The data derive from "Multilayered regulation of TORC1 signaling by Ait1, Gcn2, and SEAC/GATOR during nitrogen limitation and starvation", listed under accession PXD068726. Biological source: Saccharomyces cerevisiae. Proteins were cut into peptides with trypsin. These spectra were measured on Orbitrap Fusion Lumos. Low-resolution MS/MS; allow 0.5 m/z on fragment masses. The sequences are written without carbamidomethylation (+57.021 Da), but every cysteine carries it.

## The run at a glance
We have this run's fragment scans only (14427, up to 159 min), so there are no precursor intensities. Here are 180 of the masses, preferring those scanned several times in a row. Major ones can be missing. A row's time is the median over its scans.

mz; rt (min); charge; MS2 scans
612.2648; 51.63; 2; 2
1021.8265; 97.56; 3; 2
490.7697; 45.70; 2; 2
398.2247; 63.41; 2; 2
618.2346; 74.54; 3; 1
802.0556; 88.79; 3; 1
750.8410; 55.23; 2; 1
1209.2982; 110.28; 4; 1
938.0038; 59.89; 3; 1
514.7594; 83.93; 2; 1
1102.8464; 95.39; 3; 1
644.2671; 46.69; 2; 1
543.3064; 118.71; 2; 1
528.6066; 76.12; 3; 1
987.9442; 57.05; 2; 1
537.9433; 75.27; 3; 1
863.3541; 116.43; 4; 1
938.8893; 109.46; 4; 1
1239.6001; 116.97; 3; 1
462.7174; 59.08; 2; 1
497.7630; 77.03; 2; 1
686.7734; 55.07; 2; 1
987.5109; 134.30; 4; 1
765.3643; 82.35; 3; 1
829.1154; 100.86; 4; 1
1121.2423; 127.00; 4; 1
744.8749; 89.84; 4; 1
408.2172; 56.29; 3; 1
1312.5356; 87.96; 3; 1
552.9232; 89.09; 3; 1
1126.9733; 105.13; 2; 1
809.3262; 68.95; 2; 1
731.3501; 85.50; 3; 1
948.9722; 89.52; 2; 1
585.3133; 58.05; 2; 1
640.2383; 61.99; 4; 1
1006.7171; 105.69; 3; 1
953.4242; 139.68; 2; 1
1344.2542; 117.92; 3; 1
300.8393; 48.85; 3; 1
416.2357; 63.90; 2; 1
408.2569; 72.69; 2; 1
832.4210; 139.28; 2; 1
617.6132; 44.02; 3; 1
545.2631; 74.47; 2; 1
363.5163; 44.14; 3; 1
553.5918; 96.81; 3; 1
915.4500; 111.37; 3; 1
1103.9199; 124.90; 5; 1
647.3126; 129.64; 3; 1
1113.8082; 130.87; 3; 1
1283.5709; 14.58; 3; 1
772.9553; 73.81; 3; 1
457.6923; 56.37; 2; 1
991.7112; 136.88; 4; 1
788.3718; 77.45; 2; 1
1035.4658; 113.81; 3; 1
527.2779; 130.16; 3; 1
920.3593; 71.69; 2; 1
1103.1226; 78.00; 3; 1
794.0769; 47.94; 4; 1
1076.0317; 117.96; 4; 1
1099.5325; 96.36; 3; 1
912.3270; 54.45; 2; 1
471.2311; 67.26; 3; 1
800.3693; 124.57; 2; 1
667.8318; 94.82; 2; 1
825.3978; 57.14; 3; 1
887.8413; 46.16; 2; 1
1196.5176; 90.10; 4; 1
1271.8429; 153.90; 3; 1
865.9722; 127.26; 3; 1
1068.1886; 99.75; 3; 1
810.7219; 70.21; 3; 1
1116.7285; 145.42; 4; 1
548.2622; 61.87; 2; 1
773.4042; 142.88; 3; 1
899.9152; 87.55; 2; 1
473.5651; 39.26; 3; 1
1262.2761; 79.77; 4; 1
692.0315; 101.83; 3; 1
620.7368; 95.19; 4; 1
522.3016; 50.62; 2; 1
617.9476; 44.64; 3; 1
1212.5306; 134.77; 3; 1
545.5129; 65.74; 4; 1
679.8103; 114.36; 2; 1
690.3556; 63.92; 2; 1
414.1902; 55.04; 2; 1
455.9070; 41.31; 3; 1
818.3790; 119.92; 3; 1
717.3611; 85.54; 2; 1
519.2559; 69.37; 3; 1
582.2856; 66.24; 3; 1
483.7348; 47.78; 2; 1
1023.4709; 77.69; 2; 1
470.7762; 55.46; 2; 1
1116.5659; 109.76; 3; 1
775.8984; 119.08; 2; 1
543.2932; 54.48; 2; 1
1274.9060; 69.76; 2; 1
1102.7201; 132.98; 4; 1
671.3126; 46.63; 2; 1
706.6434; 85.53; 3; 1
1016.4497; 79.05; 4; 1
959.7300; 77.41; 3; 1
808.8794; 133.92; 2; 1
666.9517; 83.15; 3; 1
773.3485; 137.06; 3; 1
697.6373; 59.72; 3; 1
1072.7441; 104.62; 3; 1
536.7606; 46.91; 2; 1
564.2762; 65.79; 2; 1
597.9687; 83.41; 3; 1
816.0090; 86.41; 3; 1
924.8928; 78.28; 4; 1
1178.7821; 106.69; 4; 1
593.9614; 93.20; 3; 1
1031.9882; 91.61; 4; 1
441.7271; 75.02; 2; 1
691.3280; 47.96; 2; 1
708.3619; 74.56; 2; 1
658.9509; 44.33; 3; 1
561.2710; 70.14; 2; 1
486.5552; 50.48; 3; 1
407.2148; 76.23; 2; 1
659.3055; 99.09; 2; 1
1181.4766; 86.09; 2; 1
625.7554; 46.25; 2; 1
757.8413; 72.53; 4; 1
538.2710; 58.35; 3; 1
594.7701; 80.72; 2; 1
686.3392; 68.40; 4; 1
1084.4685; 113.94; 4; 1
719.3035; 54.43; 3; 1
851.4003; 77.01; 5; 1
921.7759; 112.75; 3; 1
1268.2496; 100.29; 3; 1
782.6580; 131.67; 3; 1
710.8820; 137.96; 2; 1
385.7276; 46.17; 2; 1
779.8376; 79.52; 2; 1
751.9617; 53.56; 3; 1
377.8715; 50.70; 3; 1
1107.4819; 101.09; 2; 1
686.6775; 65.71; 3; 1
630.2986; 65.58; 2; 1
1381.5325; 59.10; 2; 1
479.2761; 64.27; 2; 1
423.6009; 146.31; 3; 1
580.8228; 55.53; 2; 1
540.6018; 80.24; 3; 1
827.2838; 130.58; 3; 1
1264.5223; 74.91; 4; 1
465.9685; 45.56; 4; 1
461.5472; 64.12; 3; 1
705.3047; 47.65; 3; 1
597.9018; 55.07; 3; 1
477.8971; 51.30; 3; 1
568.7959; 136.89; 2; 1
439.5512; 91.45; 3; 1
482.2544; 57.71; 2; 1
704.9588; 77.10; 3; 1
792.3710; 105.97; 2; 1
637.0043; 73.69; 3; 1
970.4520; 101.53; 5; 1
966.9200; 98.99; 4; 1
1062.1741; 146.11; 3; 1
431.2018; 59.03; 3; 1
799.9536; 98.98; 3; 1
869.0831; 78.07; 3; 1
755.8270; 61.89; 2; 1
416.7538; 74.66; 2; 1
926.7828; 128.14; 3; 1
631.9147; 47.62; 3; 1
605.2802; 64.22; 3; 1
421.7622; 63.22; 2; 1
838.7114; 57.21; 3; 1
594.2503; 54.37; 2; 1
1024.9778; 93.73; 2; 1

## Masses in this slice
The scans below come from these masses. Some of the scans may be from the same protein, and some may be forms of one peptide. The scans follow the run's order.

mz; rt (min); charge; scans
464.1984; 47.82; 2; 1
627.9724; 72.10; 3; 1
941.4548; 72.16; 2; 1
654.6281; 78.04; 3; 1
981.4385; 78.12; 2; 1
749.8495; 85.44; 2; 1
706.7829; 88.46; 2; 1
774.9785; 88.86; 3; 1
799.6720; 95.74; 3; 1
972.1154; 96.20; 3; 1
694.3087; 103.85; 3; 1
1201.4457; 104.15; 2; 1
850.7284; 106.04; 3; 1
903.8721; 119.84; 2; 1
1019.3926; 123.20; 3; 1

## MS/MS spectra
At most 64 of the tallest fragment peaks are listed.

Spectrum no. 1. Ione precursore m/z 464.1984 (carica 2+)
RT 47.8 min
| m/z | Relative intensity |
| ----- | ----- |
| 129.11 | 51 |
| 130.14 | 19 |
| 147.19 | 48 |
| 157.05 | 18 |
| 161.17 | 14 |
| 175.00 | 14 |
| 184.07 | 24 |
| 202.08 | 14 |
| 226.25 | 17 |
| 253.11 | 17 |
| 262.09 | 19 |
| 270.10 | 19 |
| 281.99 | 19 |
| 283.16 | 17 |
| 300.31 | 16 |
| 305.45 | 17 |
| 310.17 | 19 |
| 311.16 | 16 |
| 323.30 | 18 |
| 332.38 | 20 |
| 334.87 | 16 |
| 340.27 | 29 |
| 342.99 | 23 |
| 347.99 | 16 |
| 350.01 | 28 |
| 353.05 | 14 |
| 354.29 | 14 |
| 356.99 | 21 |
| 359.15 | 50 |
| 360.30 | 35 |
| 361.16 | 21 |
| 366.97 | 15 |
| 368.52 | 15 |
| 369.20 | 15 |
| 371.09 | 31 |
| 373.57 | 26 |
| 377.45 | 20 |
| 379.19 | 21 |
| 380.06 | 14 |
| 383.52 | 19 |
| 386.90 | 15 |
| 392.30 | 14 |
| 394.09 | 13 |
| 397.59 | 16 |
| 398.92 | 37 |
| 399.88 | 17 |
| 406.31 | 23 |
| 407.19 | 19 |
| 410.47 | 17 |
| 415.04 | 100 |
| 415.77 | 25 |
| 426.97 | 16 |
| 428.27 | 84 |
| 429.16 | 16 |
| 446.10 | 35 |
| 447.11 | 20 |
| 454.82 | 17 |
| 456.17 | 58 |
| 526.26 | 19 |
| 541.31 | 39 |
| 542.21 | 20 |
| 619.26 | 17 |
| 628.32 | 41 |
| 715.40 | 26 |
Interpretation: GGSSLS(ph)PDK, probability 0.65; GGSS(ph)LSPDK, probability 0.25; GGS(ph)SLSPDK, probability 0.05
Source protein: Regulator of calcineurin 2 (RCN2, Q12044)
Fragment annotation for the first candidate:
129.11,y1-H2O
147.19,y1
184.07,b3-H2O
202.08,b3
262.09,y2
359.15,y3
415.04,parent-H3PO4++
428.27,y4-H3PO4
429.16,y4-H3PO4 isotope
456.17,parent-NH3++
526.26,y4
541.31,y5-H3PO4
628.32,y6-H3PO4
715.40,y7-H3PO4

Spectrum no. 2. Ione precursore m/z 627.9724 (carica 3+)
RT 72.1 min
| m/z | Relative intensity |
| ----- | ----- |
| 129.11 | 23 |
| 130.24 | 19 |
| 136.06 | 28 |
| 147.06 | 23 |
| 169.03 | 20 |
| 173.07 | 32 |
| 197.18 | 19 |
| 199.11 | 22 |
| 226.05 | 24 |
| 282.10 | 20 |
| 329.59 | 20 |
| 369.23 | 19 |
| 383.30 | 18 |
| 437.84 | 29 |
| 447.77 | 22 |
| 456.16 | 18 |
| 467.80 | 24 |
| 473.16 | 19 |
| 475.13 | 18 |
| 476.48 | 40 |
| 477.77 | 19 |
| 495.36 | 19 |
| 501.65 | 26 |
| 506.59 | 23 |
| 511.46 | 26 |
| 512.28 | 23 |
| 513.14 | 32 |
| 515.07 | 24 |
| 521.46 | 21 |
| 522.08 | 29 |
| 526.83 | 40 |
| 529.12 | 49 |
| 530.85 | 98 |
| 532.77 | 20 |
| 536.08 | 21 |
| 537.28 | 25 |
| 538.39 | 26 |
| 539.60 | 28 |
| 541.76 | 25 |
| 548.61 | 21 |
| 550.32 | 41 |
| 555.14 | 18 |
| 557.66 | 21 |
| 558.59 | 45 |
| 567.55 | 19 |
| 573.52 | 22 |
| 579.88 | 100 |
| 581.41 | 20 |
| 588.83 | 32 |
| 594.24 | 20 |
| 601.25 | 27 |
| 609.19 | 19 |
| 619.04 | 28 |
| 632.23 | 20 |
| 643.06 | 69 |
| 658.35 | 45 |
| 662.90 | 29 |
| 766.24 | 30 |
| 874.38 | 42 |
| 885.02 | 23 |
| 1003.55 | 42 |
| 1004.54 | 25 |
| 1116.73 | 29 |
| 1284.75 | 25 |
Interpretation: LS(ph)SETPALESEGPQTKK, probability 0.45; LSS(ph)ETPALESEGPQTKK, probability 0.35; LSSET(ph)PALESEGPQTKK, probability 0.20
Source protein: Multisite-specific tRNA:(cytosine-C(5))-methyltransferase (NCL1, P38205)
Fragment annotation for the first candidate:
129.11,y1-H2O
147.06,y1
437.84,y8++
548.61,b10++
558.59,y10++
594.24,y11++
601.25,y5
632.23,b12-H2O++
643.06,y12++
658.35,y6
766.24,b7
874.38,y8
885.02,y16++
1003.55,y9
1004.54,y9 isotope
1116.73,y10
1284.75,y12

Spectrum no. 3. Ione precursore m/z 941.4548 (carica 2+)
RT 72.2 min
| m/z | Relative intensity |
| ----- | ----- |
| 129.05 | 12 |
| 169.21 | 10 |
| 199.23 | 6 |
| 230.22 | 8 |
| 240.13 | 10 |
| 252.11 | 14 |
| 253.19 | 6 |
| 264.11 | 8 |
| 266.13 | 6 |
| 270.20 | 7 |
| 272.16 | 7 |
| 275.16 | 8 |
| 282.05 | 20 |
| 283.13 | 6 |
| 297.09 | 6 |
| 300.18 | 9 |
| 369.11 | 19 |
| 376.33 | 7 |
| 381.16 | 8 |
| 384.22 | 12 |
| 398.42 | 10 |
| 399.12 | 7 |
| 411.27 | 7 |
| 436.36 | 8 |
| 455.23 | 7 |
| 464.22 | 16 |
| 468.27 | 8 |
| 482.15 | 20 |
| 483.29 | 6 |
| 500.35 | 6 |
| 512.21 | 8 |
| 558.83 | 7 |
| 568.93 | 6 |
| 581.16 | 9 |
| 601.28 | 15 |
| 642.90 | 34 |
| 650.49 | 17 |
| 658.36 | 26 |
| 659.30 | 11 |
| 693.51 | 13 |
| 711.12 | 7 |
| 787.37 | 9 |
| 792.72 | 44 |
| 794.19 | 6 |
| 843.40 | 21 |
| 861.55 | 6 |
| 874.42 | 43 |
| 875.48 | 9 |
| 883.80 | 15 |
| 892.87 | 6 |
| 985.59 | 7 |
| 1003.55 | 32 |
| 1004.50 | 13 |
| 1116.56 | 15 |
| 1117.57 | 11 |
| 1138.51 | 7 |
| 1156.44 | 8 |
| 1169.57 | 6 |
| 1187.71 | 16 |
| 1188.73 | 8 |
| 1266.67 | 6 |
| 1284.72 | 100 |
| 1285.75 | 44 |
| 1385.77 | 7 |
Interpretation: LSS(ph)ETPALESEGPQTKK, probability 0.55; LS(ph)SETPALESEGPQTKK, probability 0.30; LSSET(ph)PALESEGPQTKK, probability 0.10
Source protein: Multisite-specific tRNA:(cytosine-C(5))-methyltransferase (NCL1, P38205)
Fragment annotation for the first candidate:
129.05,y1-H2O
270.20,b3-H3PO4
275.16,y2
376.33,y3
399.12,b4-H3PO4
500.35,b5-H3PO4
558.83,y10++
601.28,y5
642.90,y12++
658.36,y6
659.30,y6 isotope
693.51,y13++
787.37,y7
792.72,y15-H3PO4++
861.55,b8-H2O
874.42,y8
875.48,y8 isotope
985.59,y9-H2O
1003.55,y9
1004.50,y9 isotope
1116.56,y10
1117.57,y10 isotope
1169.57,y11-H2O
1187.71,y11
1188.73,y11 isotope
1266.67,y12-H2O
1284.72,y12
1285.75,y12 isotope
1385.77,y13

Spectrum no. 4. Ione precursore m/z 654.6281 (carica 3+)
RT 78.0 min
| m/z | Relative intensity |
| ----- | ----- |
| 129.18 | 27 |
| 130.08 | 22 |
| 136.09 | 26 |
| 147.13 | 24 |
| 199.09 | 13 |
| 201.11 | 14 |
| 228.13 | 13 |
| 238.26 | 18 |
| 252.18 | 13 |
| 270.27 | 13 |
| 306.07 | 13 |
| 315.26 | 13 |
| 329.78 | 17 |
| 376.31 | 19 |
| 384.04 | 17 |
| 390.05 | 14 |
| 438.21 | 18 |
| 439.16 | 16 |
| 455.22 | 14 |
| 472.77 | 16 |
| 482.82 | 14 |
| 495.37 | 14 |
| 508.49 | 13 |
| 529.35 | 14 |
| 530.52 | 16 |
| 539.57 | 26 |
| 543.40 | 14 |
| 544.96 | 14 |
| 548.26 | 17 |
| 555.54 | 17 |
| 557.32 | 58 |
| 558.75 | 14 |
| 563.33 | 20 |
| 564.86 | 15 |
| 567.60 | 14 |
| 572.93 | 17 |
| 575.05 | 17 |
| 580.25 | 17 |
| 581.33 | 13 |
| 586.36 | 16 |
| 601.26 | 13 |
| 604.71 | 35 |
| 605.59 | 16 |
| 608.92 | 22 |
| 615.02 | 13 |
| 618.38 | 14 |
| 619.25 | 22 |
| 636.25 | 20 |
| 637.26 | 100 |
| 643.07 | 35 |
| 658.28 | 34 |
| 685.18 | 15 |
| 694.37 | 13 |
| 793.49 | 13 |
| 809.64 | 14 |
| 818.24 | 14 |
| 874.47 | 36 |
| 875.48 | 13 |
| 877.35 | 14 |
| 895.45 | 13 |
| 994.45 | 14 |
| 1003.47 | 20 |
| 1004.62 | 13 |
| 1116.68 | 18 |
Interpretation: LSS(ph)ET(ph)PALESEGPQTKK, probability 0.85; LS(ph)SET(ph)PALESEGPQTKK, probability 0.15
Source protein: Multisite-specific tRNA:(cytosine-C(5))-methyltransferase (NCL1, P38205)
Fragment annotation for the first candidate:
147.13,y1
201.11,b2
376.31,y3
438.21,y8++
544.96,b9++
558.75,y10++
580.25,b5-H3PO4
601.26,y5
643.07,y12++
658.28,y6
818.24,a7
874.47,y8
875.48,y8 isotope
1003.47,y9
1004.62,y9 isotope
1116.68,y10

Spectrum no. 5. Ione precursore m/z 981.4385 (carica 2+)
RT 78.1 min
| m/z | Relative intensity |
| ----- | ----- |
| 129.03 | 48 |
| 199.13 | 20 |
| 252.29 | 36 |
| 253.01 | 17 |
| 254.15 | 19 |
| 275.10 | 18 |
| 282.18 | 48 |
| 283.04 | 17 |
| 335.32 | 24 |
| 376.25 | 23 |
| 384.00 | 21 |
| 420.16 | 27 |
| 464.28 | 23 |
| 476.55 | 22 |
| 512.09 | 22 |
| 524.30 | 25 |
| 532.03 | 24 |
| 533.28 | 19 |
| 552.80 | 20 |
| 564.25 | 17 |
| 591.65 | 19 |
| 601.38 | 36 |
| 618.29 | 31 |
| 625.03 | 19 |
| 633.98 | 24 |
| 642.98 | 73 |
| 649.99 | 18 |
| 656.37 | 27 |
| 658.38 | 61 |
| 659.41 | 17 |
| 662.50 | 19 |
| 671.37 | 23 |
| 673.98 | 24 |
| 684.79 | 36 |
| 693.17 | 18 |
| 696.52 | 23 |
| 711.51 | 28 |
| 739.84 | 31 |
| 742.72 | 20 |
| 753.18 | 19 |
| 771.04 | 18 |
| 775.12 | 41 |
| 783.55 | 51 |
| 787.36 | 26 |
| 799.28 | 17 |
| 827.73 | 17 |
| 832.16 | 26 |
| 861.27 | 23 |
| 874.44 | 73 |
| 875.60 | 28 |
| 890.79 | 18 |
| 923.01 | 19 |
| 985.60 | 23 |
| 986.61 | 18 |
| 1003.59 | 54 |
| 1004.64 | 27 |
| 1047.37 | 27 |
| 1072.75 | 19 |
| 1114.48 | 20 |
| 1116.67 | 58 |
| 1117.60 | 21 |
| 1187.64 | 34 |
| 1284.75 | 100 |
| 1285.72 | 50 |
Interpretation: LS(ph)SET(ph)PALESEGPQTKK, probability 0.35; LSS(ph)ET(ph)PALESEGPQTKK, probability 0.35; LS(ph)S(ph)ETPALESEGPQTKK, probability 0.25
Source protein: Multisite-specific tRNA:(cytosine-C(5))-methyltransferase (NCL1, P38205)
Fragment annotation for the first candidate:
129.03,y1-H2O
253.01,a2
275.10,y2
376.25,y3
601.38,y5
642.98,y12++
658.38,y6
659.41,y6 isotope
775.12,b6
787.36,y7
861.27,b8-H3PO4
874.44,y8
875.60,y8 isotope
985.60,y9-H2O
986.61,y9-H2O isotope
1003.59,y9
1004.64,y9 isotope
1116.67,y10
1117.60,y10 isotope
1187.64,y11
1284.75,y12
1285.72,y12 isotope

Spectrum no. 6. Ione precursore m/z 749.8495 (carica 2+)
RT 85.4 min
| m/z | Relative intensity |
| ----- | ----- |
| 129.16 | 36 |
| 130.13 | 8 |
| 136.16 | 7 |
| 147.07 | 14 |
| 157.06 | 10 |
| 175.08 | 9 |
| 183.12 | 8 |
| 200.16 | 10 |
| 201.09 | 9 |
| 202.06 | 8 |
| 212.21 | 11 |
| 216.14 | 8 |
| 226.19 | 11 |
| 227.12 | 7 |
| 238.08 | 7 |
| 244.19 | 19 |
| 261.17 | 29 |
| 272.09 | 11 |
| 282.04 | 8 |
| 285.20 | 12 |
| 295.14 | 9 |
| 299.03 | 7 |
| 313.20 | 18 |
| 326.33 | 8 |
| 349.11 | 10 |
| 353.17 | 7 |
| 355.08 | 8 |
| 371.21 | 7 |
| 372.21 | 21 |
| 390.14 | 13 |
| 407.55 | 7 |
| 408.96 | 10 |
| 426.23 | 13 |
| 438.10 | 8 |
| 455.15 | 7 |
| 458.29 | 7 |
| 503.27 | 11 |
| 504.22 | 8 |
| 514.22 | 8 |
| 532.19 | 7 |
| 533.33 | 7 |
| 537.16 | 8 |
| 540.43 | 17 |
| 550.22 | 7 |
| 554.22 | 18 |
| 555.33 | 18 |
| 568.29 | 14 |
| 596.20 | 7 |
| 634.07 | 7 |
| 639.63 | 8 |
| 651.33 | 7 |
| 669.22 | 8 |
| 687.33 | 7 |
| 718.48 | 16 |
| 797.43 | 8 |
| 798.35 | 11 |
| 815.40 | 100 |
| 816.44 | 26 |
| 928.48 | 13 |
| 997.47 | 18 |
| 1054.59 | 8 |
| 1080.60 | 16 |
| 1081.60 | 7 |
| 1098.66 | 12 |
Interpretation: SSQTS(ph)LPSQLENK, probability 0.70; SSQT(ph)SLPSQLENK, probability 0.25
Source protein: Regulator of calcineurin 2 (RCN2, Q12044)
Fragment annotation for the first candidate:
129.16,y1-H2O
147.07,y1 or a2
157.06,b2-H2O
175.08,b2
244.19,y2-NH3
261.17,y2
285.20,b3-H2O
372.21,y3-H2O
390.14,y3
503.27,y4
554.22,b5-NH3
718.48,y6
797.43,y7-H2O
798.35,y7-NH3
815.40,y7
816.44,y7 isotope
928.48,y8
997.47,y9-H3PO4
1098.66,y10-H3PO4

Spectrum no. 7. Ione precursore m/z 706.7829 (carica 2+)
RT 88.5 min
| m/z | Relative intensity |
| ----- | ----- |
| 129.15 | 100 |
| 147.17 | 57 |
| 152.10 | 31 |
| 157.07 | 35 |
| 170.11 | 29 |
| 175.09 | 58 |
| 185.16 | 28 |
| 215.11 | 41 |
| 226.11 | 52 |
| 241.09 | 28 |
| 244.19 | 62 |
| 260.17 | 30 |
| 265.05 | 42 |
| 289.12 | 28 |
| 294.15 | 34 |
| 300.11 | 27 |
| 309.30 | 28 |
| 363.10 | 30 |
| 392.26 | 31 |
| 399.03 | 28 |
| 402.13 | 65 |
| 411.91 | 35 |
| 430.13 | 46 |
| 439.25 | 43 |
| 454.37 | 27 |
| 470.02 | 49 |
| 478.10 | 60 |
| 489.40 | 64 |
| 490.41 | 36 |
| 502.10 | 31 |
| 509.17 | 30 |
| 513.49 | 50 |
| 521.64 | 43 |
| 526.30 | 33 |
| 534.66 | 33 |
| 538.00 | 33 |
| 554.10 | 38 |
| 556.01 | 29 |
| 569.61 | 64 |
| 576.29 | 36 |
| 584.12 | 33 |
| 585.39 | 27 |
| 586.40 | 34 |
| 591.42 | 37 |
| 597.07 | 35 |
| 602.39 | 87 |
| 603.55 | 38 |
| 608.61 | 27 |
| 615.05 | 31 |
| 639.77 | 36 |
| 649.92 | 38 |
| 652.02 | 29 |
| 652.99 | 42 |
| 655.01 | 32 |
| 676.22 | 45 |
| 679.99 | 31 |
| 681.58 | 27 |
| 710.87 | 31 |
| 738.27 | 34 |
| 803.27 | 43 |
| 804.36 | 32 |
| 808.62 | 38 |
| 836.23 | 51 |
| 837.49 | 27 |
Interpretation: S(ph)SSS(ph)TSNLSLNR, probability 0.20; SS(ph)SS(ph)TSNLSLNR, probability 0.20; S(ph)SSST(ph)SNLSLNR, probability 0.15; SS(ph)SST(ph)SNLSLNR, probability 0.10
Source protein: Regulator of calcineurin 2 (RCN2, Q12044), if the peptide is right
Fragment annotation for the first candidate:
157.07,b2-H3PO4 or y1-H2O
175.09,y1
244.19,b3-H3PO4
289.12,y2
402.13,y3
489.40,y4
509.17,b4
585.39,y5-NH3
602.39,y5
603.55,y5 isotope
803.27,y7

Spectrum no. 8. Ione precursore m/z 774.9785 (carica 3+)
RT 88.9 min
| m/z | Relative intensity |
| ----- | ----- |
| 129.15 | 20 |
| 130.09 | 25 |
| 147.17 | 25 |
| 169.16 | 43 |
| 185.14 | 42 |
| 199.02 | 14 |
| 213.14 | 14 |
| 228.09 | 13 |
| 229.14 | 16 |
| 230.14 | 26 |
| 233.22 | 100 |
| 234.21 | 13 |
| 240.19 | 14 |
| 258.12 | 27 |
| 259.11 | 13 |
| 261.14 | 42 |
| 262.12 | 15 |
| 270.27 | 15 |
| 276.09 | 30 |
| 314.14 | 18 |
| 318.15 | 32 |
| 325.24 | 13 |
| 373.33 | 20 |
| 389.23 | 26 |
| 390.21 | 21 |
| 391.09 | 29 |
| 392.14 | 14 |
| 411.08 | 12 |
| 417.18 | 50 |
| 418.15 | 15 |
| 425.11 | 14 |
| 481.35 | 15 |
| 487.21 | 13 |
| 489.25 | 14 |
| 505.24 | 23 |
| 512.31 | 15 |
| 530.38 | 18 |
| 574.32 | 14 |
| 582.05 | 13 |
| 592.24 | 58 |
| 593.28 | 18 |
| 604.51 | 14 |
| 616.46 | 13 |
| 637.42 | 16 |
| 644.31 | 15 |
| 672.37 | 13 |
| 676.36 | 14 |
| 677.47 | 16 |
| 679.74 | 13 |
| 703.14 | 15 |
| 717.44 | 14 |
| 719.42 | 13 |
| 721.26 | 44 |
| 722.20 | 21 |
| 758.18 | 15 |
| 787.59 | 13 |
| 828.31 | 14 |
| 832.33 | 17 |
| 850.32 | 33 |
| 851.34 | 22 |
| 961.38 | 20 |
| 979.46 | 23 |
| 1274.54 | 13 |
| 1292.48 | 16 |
Interpretation: M(ox)IGVLNNSSES(ph)DEEESNDEK picked at isotope +1, probability 0.60; M(ox)IGVLNNSS(ph)ESDEEESNDEK picked at isotope +1, probability 0.25; M(ox)IGVLNNS(ph)SESDEEESNDEK picked at isotope +1, probability 0.15
Source protein: 26S proteasome regulatory subunit RPN13 (RPN13, O13563)
Fragment annotation for the first candidate:
130.09,y1-NH3
147.17,y1
233.22,a2
258.12,y2-H2O
261.14,b2
276.09,y2
318.15,b3
389.23,a4
391.09,y3
417.18,b4
418.15,b4 isotope
487.21,y4-H2O
505.24,y4
512.31,b5-H2O
530.38,b5
592.24,y5
593.28,y5 isotope
644.31,b6
672.37,b12++
721.26,y6
722.20,y6 isotope
832.33,y7-H2O
850.32,y7
851.34,y7 isotope
961.38,y8-H2O
979.46,y8
1292.48,y11-H3PO4

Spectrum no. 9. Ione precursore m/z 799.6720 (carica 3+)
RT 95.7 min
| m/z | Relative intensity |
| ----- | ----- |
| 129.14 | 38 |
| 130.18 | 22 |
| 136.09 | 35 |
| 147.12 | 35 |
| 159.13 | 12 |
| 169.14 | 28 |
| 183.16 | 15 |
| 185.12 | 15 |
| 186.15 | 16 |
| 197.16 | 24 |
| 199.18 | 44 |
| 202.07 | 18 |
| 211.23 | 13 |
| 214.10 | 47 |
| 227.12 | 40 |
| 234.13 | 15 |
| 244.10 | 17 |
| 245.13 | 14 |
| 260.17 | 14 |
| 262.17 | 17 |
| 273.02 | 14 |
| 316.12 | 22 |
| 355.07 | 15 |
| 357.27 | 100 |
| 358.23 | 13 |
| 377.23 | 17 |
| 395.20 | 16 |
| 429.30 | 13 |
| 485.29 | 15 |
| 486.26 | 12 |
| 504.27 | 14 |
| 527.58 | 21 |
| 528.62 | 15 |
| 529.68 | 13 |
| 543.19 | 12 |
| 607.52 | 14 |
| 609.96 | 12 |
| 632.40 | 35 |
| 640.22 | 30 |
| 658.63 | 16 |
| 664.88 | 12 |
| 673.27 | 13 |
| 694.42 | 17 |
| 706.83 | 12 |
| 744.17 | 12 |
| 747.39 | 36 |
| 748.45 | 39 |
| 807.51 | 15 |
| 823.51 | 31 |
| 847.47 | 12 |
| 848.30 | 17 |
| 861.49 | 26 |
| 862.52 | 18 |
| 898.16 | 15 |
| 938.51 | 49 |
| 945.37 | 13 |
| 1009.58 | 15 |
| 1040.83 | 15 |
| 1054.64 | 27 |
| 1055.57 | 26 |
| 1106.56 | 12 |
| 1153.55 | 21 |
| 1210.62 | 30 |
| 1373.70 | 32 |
Interpretation: VNFDSANNM(ox)S(ph)DEDGGDFKPLK picked at isotope +1, probability 0.80; VNFDS(ph)ANNM(ox)SDEDGGDFKPLK picked at isotope +1, probability 0.15
Source protein: 66 kDa U4/U6.U5 small nuclear ribonucleoprotein component (SNU66, Q12420)
Fragment annotation for the first candidate:
129.14,y1-H2O
147.12,y1
186.15,a2
197.16,b2-NH3
214.10,b2
260.17,y2
357.27,y3
358.23,y3 isotope
485.29,y4
632.40,y5
694.42,y12++
747.39,y6
748.45,b7
861.49,y8
862.52,y8 isotope
1009.58,y18-H2O++ or b9

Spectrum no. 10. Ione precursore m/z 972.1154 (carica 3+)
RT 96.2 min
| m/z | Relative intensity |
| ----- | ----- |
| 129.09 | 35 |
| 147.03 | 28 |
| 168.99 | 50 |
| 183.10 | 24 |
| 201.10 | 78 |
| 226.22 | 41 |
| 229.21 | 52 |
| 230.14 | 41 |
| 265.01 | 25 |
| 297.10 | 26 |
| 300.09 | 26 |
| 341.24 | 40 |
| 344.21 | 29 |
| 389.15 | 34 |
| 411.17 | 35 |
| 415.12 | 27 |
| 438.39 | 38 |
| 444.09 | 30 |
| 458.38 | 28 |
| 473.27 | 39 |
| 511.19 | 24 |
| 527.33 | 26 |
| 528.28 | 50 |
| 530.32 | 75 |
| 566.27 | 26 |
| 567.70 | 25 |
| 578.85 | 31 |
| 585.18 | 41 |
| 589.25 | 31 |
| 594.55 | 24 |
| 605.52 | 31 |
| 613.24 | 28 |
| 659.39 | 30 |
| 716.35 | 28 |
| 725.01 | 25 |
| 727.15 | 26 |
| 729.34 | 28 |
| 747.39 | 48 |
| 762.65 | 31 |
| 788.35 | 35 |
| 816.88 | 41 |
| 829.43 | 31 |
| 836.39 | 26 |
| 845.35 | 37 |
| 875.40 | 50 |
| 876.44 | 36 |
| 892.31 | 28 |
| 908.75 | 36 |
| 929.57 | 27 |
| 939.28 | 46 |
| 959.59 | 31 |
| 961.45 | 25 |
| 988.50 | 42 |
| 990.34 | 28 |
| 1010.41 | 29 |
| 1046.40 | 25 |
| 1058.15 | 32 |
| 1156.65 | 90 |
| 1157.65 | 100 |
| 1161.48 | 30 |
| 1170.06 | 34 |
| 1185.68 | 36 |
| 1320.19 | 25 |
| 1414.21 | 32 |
Interpretation: VEDSTEAATEKLSSET(ph)PALESEGPQTK, probability 0.40; VEDSTEAATEKLS(ph)SETPALESEGPQTK, probability 0.20; VEDSTEAATEKLSS(ph)ETPALESEGPQTK, probability 0.20; VEDS(ph)TEAATEKLSSETPALESEGPQTK, probability 0.05
Source protein: Multisite-specific tRNA:(cytosine-C(5))-methyltransferase (NCL1, P38205)
Fragment annotation for the first candidate:
129.09,y1-H2O
147.03,y1
201.10,a2
229.21,b2
344.21,b3
438.39,y8++
473.27,y4
530.32,y5
578.85,y11++
659.39,y6
725.01,b14++ or y13-H2O++
729.34,y7-NH3
875.40,y8
988.50,y9
1156.65,y11
1161.48,b11

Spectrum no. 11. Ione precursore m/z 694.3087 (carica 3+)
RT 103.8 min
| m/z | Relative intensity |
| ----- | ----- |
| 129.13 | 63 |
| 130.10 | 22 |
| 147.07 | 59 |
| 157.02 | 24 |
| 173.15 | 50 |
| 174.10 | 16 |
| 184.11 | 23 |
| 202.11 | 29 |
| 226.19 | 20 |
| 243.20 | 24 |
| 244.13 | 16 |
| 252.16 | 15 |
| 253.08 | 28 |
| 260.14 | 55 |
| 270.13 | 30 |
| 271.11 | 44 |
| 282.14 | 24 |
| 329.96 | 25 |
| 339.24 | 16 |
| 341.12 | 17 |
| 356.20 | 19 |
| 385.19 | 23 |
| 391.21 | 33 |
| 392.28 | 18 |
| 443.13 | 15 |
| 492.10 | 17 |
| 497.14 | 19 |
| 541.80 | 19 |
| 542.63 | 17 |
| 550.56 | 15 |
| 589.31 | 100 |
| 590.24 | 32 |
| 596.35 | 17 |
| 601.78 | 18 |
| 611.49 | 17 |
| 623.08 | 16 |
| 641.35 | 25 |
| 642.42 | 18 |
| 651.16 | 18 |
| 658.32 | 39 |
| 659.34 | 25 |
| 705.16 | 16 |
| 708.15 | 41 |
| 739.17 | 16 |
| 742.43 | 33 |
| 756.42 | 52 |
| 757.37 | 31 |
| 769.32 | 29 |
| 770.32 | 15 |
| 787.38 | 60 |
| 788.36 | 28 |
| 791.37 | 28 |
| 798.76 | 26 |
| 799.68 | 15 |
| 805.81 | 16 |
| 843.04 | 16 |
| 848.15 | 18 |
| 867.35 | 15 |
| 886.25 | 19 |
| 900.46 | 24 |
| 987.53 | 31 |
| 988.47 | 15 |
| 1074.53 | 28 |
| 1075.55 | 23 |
Interpretation: GGSSLS(ph)PDKSSLES(ph)PTMLK, probability 0.95
Source protein: Regulator of calcineurin 2 (RCN2, Q12044)
Fragment annotation:
129.13,y1-H2O
147.07,y1
184.11,b3-H2O
202.11,b3
260.14,y2
271.11,b4-H2O
391.21,y3
443.13,y7++
589.31,y5
590.24,y5 isotope
601.78,y11-H3PO4++
658.32,y6-H3PO4
708.15,y12++ or y13-H3PO4++
756.42,y6
757.37,y6 isotope
787.38,y7-H3PO4
788.36,y7-H3PO4 isotope
791.37,y14-H3PO4++
867.35,y7-H2O
900.46,y8-H3PO4
987.53,y9-H3PO4
988.47,y9-H3PO4 isotope
1074.53,y10-H3PO4
1075.55,y10-H3PO4 isotope

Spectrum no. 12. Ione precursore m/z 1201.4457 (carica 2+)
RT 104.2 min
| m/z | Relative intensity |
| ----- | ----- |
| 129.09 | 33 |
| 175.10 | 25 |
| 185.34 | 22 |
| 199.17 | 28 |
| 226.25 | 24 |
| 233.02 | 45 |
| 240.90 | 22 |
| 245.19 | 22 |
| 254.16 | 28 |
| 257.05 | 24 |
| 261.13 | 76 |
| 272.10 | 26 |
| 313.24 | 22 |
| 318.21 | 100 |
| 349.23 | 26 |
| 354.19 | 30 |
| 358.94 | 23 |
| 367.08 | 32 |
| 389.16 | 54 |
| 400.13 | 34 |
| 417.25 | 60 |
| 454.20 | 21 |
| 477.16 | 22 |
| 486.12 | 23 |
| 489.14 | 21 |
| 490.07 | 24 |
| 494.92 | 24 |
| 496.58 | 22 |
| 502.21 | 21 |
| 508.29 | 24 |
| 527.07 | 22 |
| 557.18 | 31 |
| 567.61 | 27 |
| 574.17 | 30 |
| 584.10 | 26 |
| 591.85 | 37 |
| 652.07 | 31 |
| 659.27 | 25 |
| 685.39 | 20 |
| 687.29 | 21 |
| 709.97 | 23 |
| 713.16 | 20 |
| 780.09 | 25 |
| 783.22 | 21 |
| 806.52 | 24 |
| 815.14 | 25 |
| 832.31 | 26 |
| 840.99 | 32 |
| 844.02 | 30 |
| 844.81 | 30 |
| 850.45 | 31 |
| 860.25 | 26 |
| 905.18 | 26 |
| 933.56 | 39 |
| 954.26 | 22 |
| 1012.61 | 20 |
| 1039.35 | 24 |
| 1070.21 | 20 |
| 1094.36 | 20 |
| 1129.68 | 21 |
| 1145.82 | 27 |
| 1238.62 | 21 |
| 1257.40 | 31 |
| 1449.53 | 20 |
Interpretation: M(ox)IGVLNNS(ph)SES(ph)DEEESNDEK, probability 0.25; M(ox)IGVLNNSS(ph)ES(ph)DEEESNDEK, probability 0.20; M(ox)IGVLNNS(ph)S(ph)ESDEEESNDEK, probability 0.15; M(ox)IGVLNNSSES(ph)DEEES(ph)NDEK, probability 0.10
Source protein: 26S proteasome regulatory subunit RPN13 (RPN13, O13563), if the peptide is right
Fragment annotation for the first candidate:
129.09,y1-H2O
233.02,a2
261.13,b2
318.21,b3
417.25,b4
832.31,y7-H2O
850.45,y7
1094.36,y9

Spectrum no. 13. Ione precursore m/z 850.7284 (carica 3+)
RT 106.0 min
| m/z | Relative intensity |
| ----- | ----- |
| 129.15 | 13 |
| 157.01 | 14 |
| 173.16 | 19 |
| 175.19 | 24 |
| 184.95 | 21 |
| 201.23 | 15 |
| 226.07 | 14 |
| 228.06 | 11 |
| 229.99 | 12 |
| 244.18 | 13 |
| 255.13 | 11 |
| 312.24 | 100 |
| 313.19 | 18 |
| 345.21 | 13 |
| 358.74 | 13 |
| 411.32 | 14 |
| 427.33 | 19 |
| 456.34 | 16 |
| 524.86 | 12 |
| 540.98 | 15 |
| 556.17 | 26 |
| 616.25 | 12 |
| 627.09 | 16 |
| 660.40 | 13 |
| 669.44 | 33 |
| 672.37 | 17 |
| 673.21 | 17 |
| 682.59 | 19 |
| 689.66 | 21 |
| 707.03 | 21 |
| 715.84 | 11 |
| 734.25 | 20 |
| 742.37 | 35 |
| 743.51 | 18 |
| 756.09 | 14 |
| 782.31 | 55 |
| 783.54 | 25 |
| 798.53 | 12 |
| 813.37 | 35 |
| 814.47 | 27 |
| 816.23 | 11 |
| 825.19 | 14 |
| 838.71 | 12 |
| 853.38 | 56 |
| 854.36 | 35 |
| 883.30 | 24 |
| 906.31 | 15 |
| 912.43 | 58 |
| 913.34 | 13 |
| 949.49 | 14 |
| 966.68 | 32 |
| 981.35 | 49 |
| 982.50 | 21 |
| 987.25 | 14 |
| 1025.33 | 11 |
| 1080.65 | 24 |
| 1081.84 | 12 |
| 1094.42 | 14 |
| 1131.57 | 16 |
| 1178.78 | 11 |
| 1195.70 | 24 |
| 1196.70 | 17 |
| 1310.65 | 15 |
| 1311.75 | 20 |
Interpretation: SRS(ph)TDDAVSLQDN(deam)NLALLEDHR, probability 0.60; SRS(ph)TDDAVSLQDNN(deam)LALLEDHR, probability 0.30
Source protein: Regulator of calcineurin 2 (RCN2, Q12044)
Fragment annotation for the first candidate:
175.19,y1
244.18,b2
312.24,y2
411.32,b3
427.33,y3 or y7++
669.44,y5
742.37,b6
743.51,b6 isotope
782.31,y6
813.37,b7
853.38,y7
854.36,y7 isotope
912.43,b8
913.34,b8 isotope
966.68,y8
981.35,b9-H2O
982.50,b9-H2O isotope
1080.65,y9
1081.84,y9 isotope
1094.42,b10-H2O
1195.70,y10
1196.70,y10 isotope
1310.65,y11

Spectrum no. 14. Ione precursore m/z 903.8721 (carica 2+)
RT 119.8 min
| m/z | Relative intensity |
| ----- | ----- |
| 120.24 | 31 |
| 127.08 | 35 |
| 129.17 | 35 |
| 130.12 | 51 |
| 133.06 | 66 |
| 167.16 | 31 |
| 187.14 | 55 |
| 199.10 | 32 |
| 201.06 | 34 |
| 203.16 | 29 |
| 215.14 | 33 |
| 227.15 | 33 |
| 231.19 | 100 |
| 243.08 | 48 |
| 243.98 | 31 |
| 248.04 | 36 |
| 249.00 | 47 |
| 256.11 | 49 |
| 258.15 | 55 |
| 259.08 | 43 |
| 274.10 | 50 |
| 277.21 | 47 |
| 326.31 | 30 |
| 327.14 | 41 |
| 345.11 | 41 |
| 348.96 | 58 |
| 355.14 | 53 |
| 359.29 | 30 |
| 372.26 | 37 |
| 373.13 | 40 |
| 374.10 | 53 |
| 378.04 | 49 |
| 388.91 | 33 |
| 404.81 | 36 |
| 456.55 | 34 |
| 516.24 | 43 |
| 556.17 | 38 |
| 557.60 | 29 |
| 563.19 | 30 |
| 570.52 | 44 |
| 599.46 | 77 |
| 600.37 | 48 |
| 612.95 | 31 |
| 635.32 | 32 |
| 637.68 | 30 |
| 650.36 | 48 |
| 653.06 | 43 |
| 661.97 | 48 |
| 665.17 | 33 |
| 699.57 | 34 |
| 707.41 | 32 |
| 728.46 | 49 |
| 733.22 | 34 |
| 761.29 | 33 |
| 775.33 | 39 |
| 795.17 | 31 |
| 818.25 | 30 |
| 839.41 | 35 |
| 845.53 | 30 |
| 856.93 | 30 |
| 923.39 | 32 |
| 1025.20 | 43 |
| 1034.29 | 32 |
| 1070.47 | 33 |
Interpretation: KNTPENGS(ph)LFEFDDN, probability 0.80; KNT(ph)PENGSLFEFDDN, probability 0.20
Source protein: 66 kDa U4/U6.U5 small nuclear ribonucleoprotein component (SNU66, Q12420)
Fragment annotation for the first candidate:
120.24,immonium F
133.06,y1
215.14,a2
243.08,b2
248.04,y2
923.39,b9-H3PO4
1070.47,b10-H3PO4

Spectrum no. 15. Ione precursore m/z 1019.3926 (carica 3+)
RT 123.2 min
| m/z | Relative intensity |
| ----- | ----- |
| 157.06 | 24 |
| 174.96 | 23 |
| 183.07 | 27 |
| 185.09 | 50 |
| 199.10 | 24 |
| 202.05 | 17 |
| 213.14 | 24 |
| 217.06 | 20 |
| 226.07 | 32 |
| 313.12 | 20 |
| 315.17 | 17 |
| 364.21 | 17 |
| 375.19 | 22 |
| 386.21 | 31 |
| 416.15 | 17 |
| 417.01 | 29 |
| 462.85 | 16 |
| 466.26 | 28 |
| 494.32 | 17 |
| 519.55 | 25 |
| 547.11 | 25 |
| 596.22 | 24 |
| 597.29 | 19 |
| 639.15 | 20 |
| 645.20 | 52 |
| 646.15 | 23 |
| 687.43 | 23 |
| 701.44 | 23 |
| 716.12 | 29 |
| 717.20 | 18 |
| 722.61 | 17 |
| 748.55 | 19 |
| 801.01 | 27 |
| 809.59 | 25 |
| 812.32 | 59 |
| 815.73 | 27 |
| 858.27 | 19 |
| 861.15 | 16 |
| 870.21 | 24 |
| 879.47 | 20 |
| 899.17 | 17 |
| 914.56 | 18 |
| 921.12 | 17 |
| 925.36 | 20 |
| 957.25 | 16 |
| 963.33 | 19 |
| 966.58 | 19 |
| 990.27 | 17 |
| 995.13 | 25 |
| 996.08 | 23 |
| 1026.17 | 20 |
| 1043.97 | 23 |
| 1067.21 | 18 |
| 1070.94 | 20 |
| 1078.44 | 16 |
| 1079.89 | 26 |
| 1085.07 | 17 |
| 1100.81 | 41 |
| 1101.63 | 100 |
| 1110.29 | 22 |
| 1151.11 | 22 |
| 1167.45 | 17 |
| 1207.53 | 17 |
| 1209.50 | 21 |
Interpretation: ENS(ph)SELPDSYDYSDS(ph)EFEDNLERR, probability 0.15; ENS(ph)SELPDSYDYS(ph)DSEFEDNLERR, probability 0.10; ENSSELPDS(ph)YDYSDS(ph)EFEDNLERR, probability 0.05; ENSSELPDSYDYS(ph)DS(ph)EFEDNLERR, probability 0.05
Source protein: Bud site selection protein 14 (BUD14, P27637), if the peptide is right
Fragment annotation for the first candidate:
174.96,y1
226.07,b2-H2O
313.12,b3-H3PO4 or y2-H2O
466.26,y7++
687.43,y5
870.21,y13++
925.36,b15++
1078.44,y8
1101.63,y17-H2O++
1110.29,y17++ or y18-H3PO4++
1207.53,y9

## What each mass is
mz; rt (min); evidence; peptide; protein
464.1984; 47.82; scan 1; GGSSLS(ph)PDK (site uncertain); RCN2
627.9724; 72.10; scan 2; LS(ph)SETPALESEGPQTKK (site uncertain); NCL1
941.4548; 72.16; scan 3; LSS(ph)ETPALESEGPQTKK (site uncertain); NCL1
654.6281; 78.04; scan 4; LSS(ph)ET(ph)PALESEGPQTKK (site uncertain); NCL1
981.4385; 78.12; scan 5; LS(ph)SET(ph)PALESEGPQTKK (site uncertain); NCL1
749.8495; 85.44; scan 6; SSQTS(ph)LPSQLENK (site uncertain); RCN2
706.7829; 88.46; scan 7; S(ph)SSS(ph)TSNLSLNR (only a guess); RCN2, if the peptide is right
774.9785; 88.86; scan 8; M(ox)IGVLNNSSES(ph)DEEESNDEK picked at isotope +1 (site uncertain); RPN13
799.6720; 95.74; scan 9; VNFDSANNM(ox)S(ph)DEDGGDFKPLK picked at isotope +1 (site uncertain); SNU66
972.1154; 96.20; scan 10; VEDSTEAATEKLSSET(ph)PALESEGPQTK (site uncertain); NCL1
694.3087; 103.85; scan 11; GGSSLS(ph)PDKSSLES(ph)PTMLK; RCN2
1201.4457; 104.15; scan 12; M(ox)IGVLNNS(ph)SES(ph)DEEESNDEK (only a guess); RPN13, if the peptide is right
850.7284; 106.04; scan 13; SRS(ph)TDDAVSLQDN(deam)NLALLEDHR (uncertain); RCN2
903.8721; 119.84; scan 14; KNTPENGS(ph)LFEFDDN (site uncertain); SNU66
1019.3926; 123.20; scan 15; ENS(ph)SELPDSYDYSDS(ph)EFEDNLERR (only a guess); BUD14, if the peptide is right

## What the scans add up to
- Scans 1, 6, 11 and 13: 4 peptides of Regulator of calcineurin 2 (RCN2, Q12044). These scans cover residues 102-123, 147-165 and 197-209 of its 265 residues. Scan 7 may belong here too.
- Scans 2, 3, 4, 5 and 10: 2 peptides of Multisite-specific tRNA:(cytosine-C(5))-methyltransferase (NCL1, P38205). These scans cover residues 411-438 of its 684 residues.
- Scans 9 and 14: 2 peptides of 66 kDa U4/U6.U5 small nuclear ribonucleoprotein component (SNU66, Q12420). These scans cover residues 259-279 and 573-587 of its 587 residues.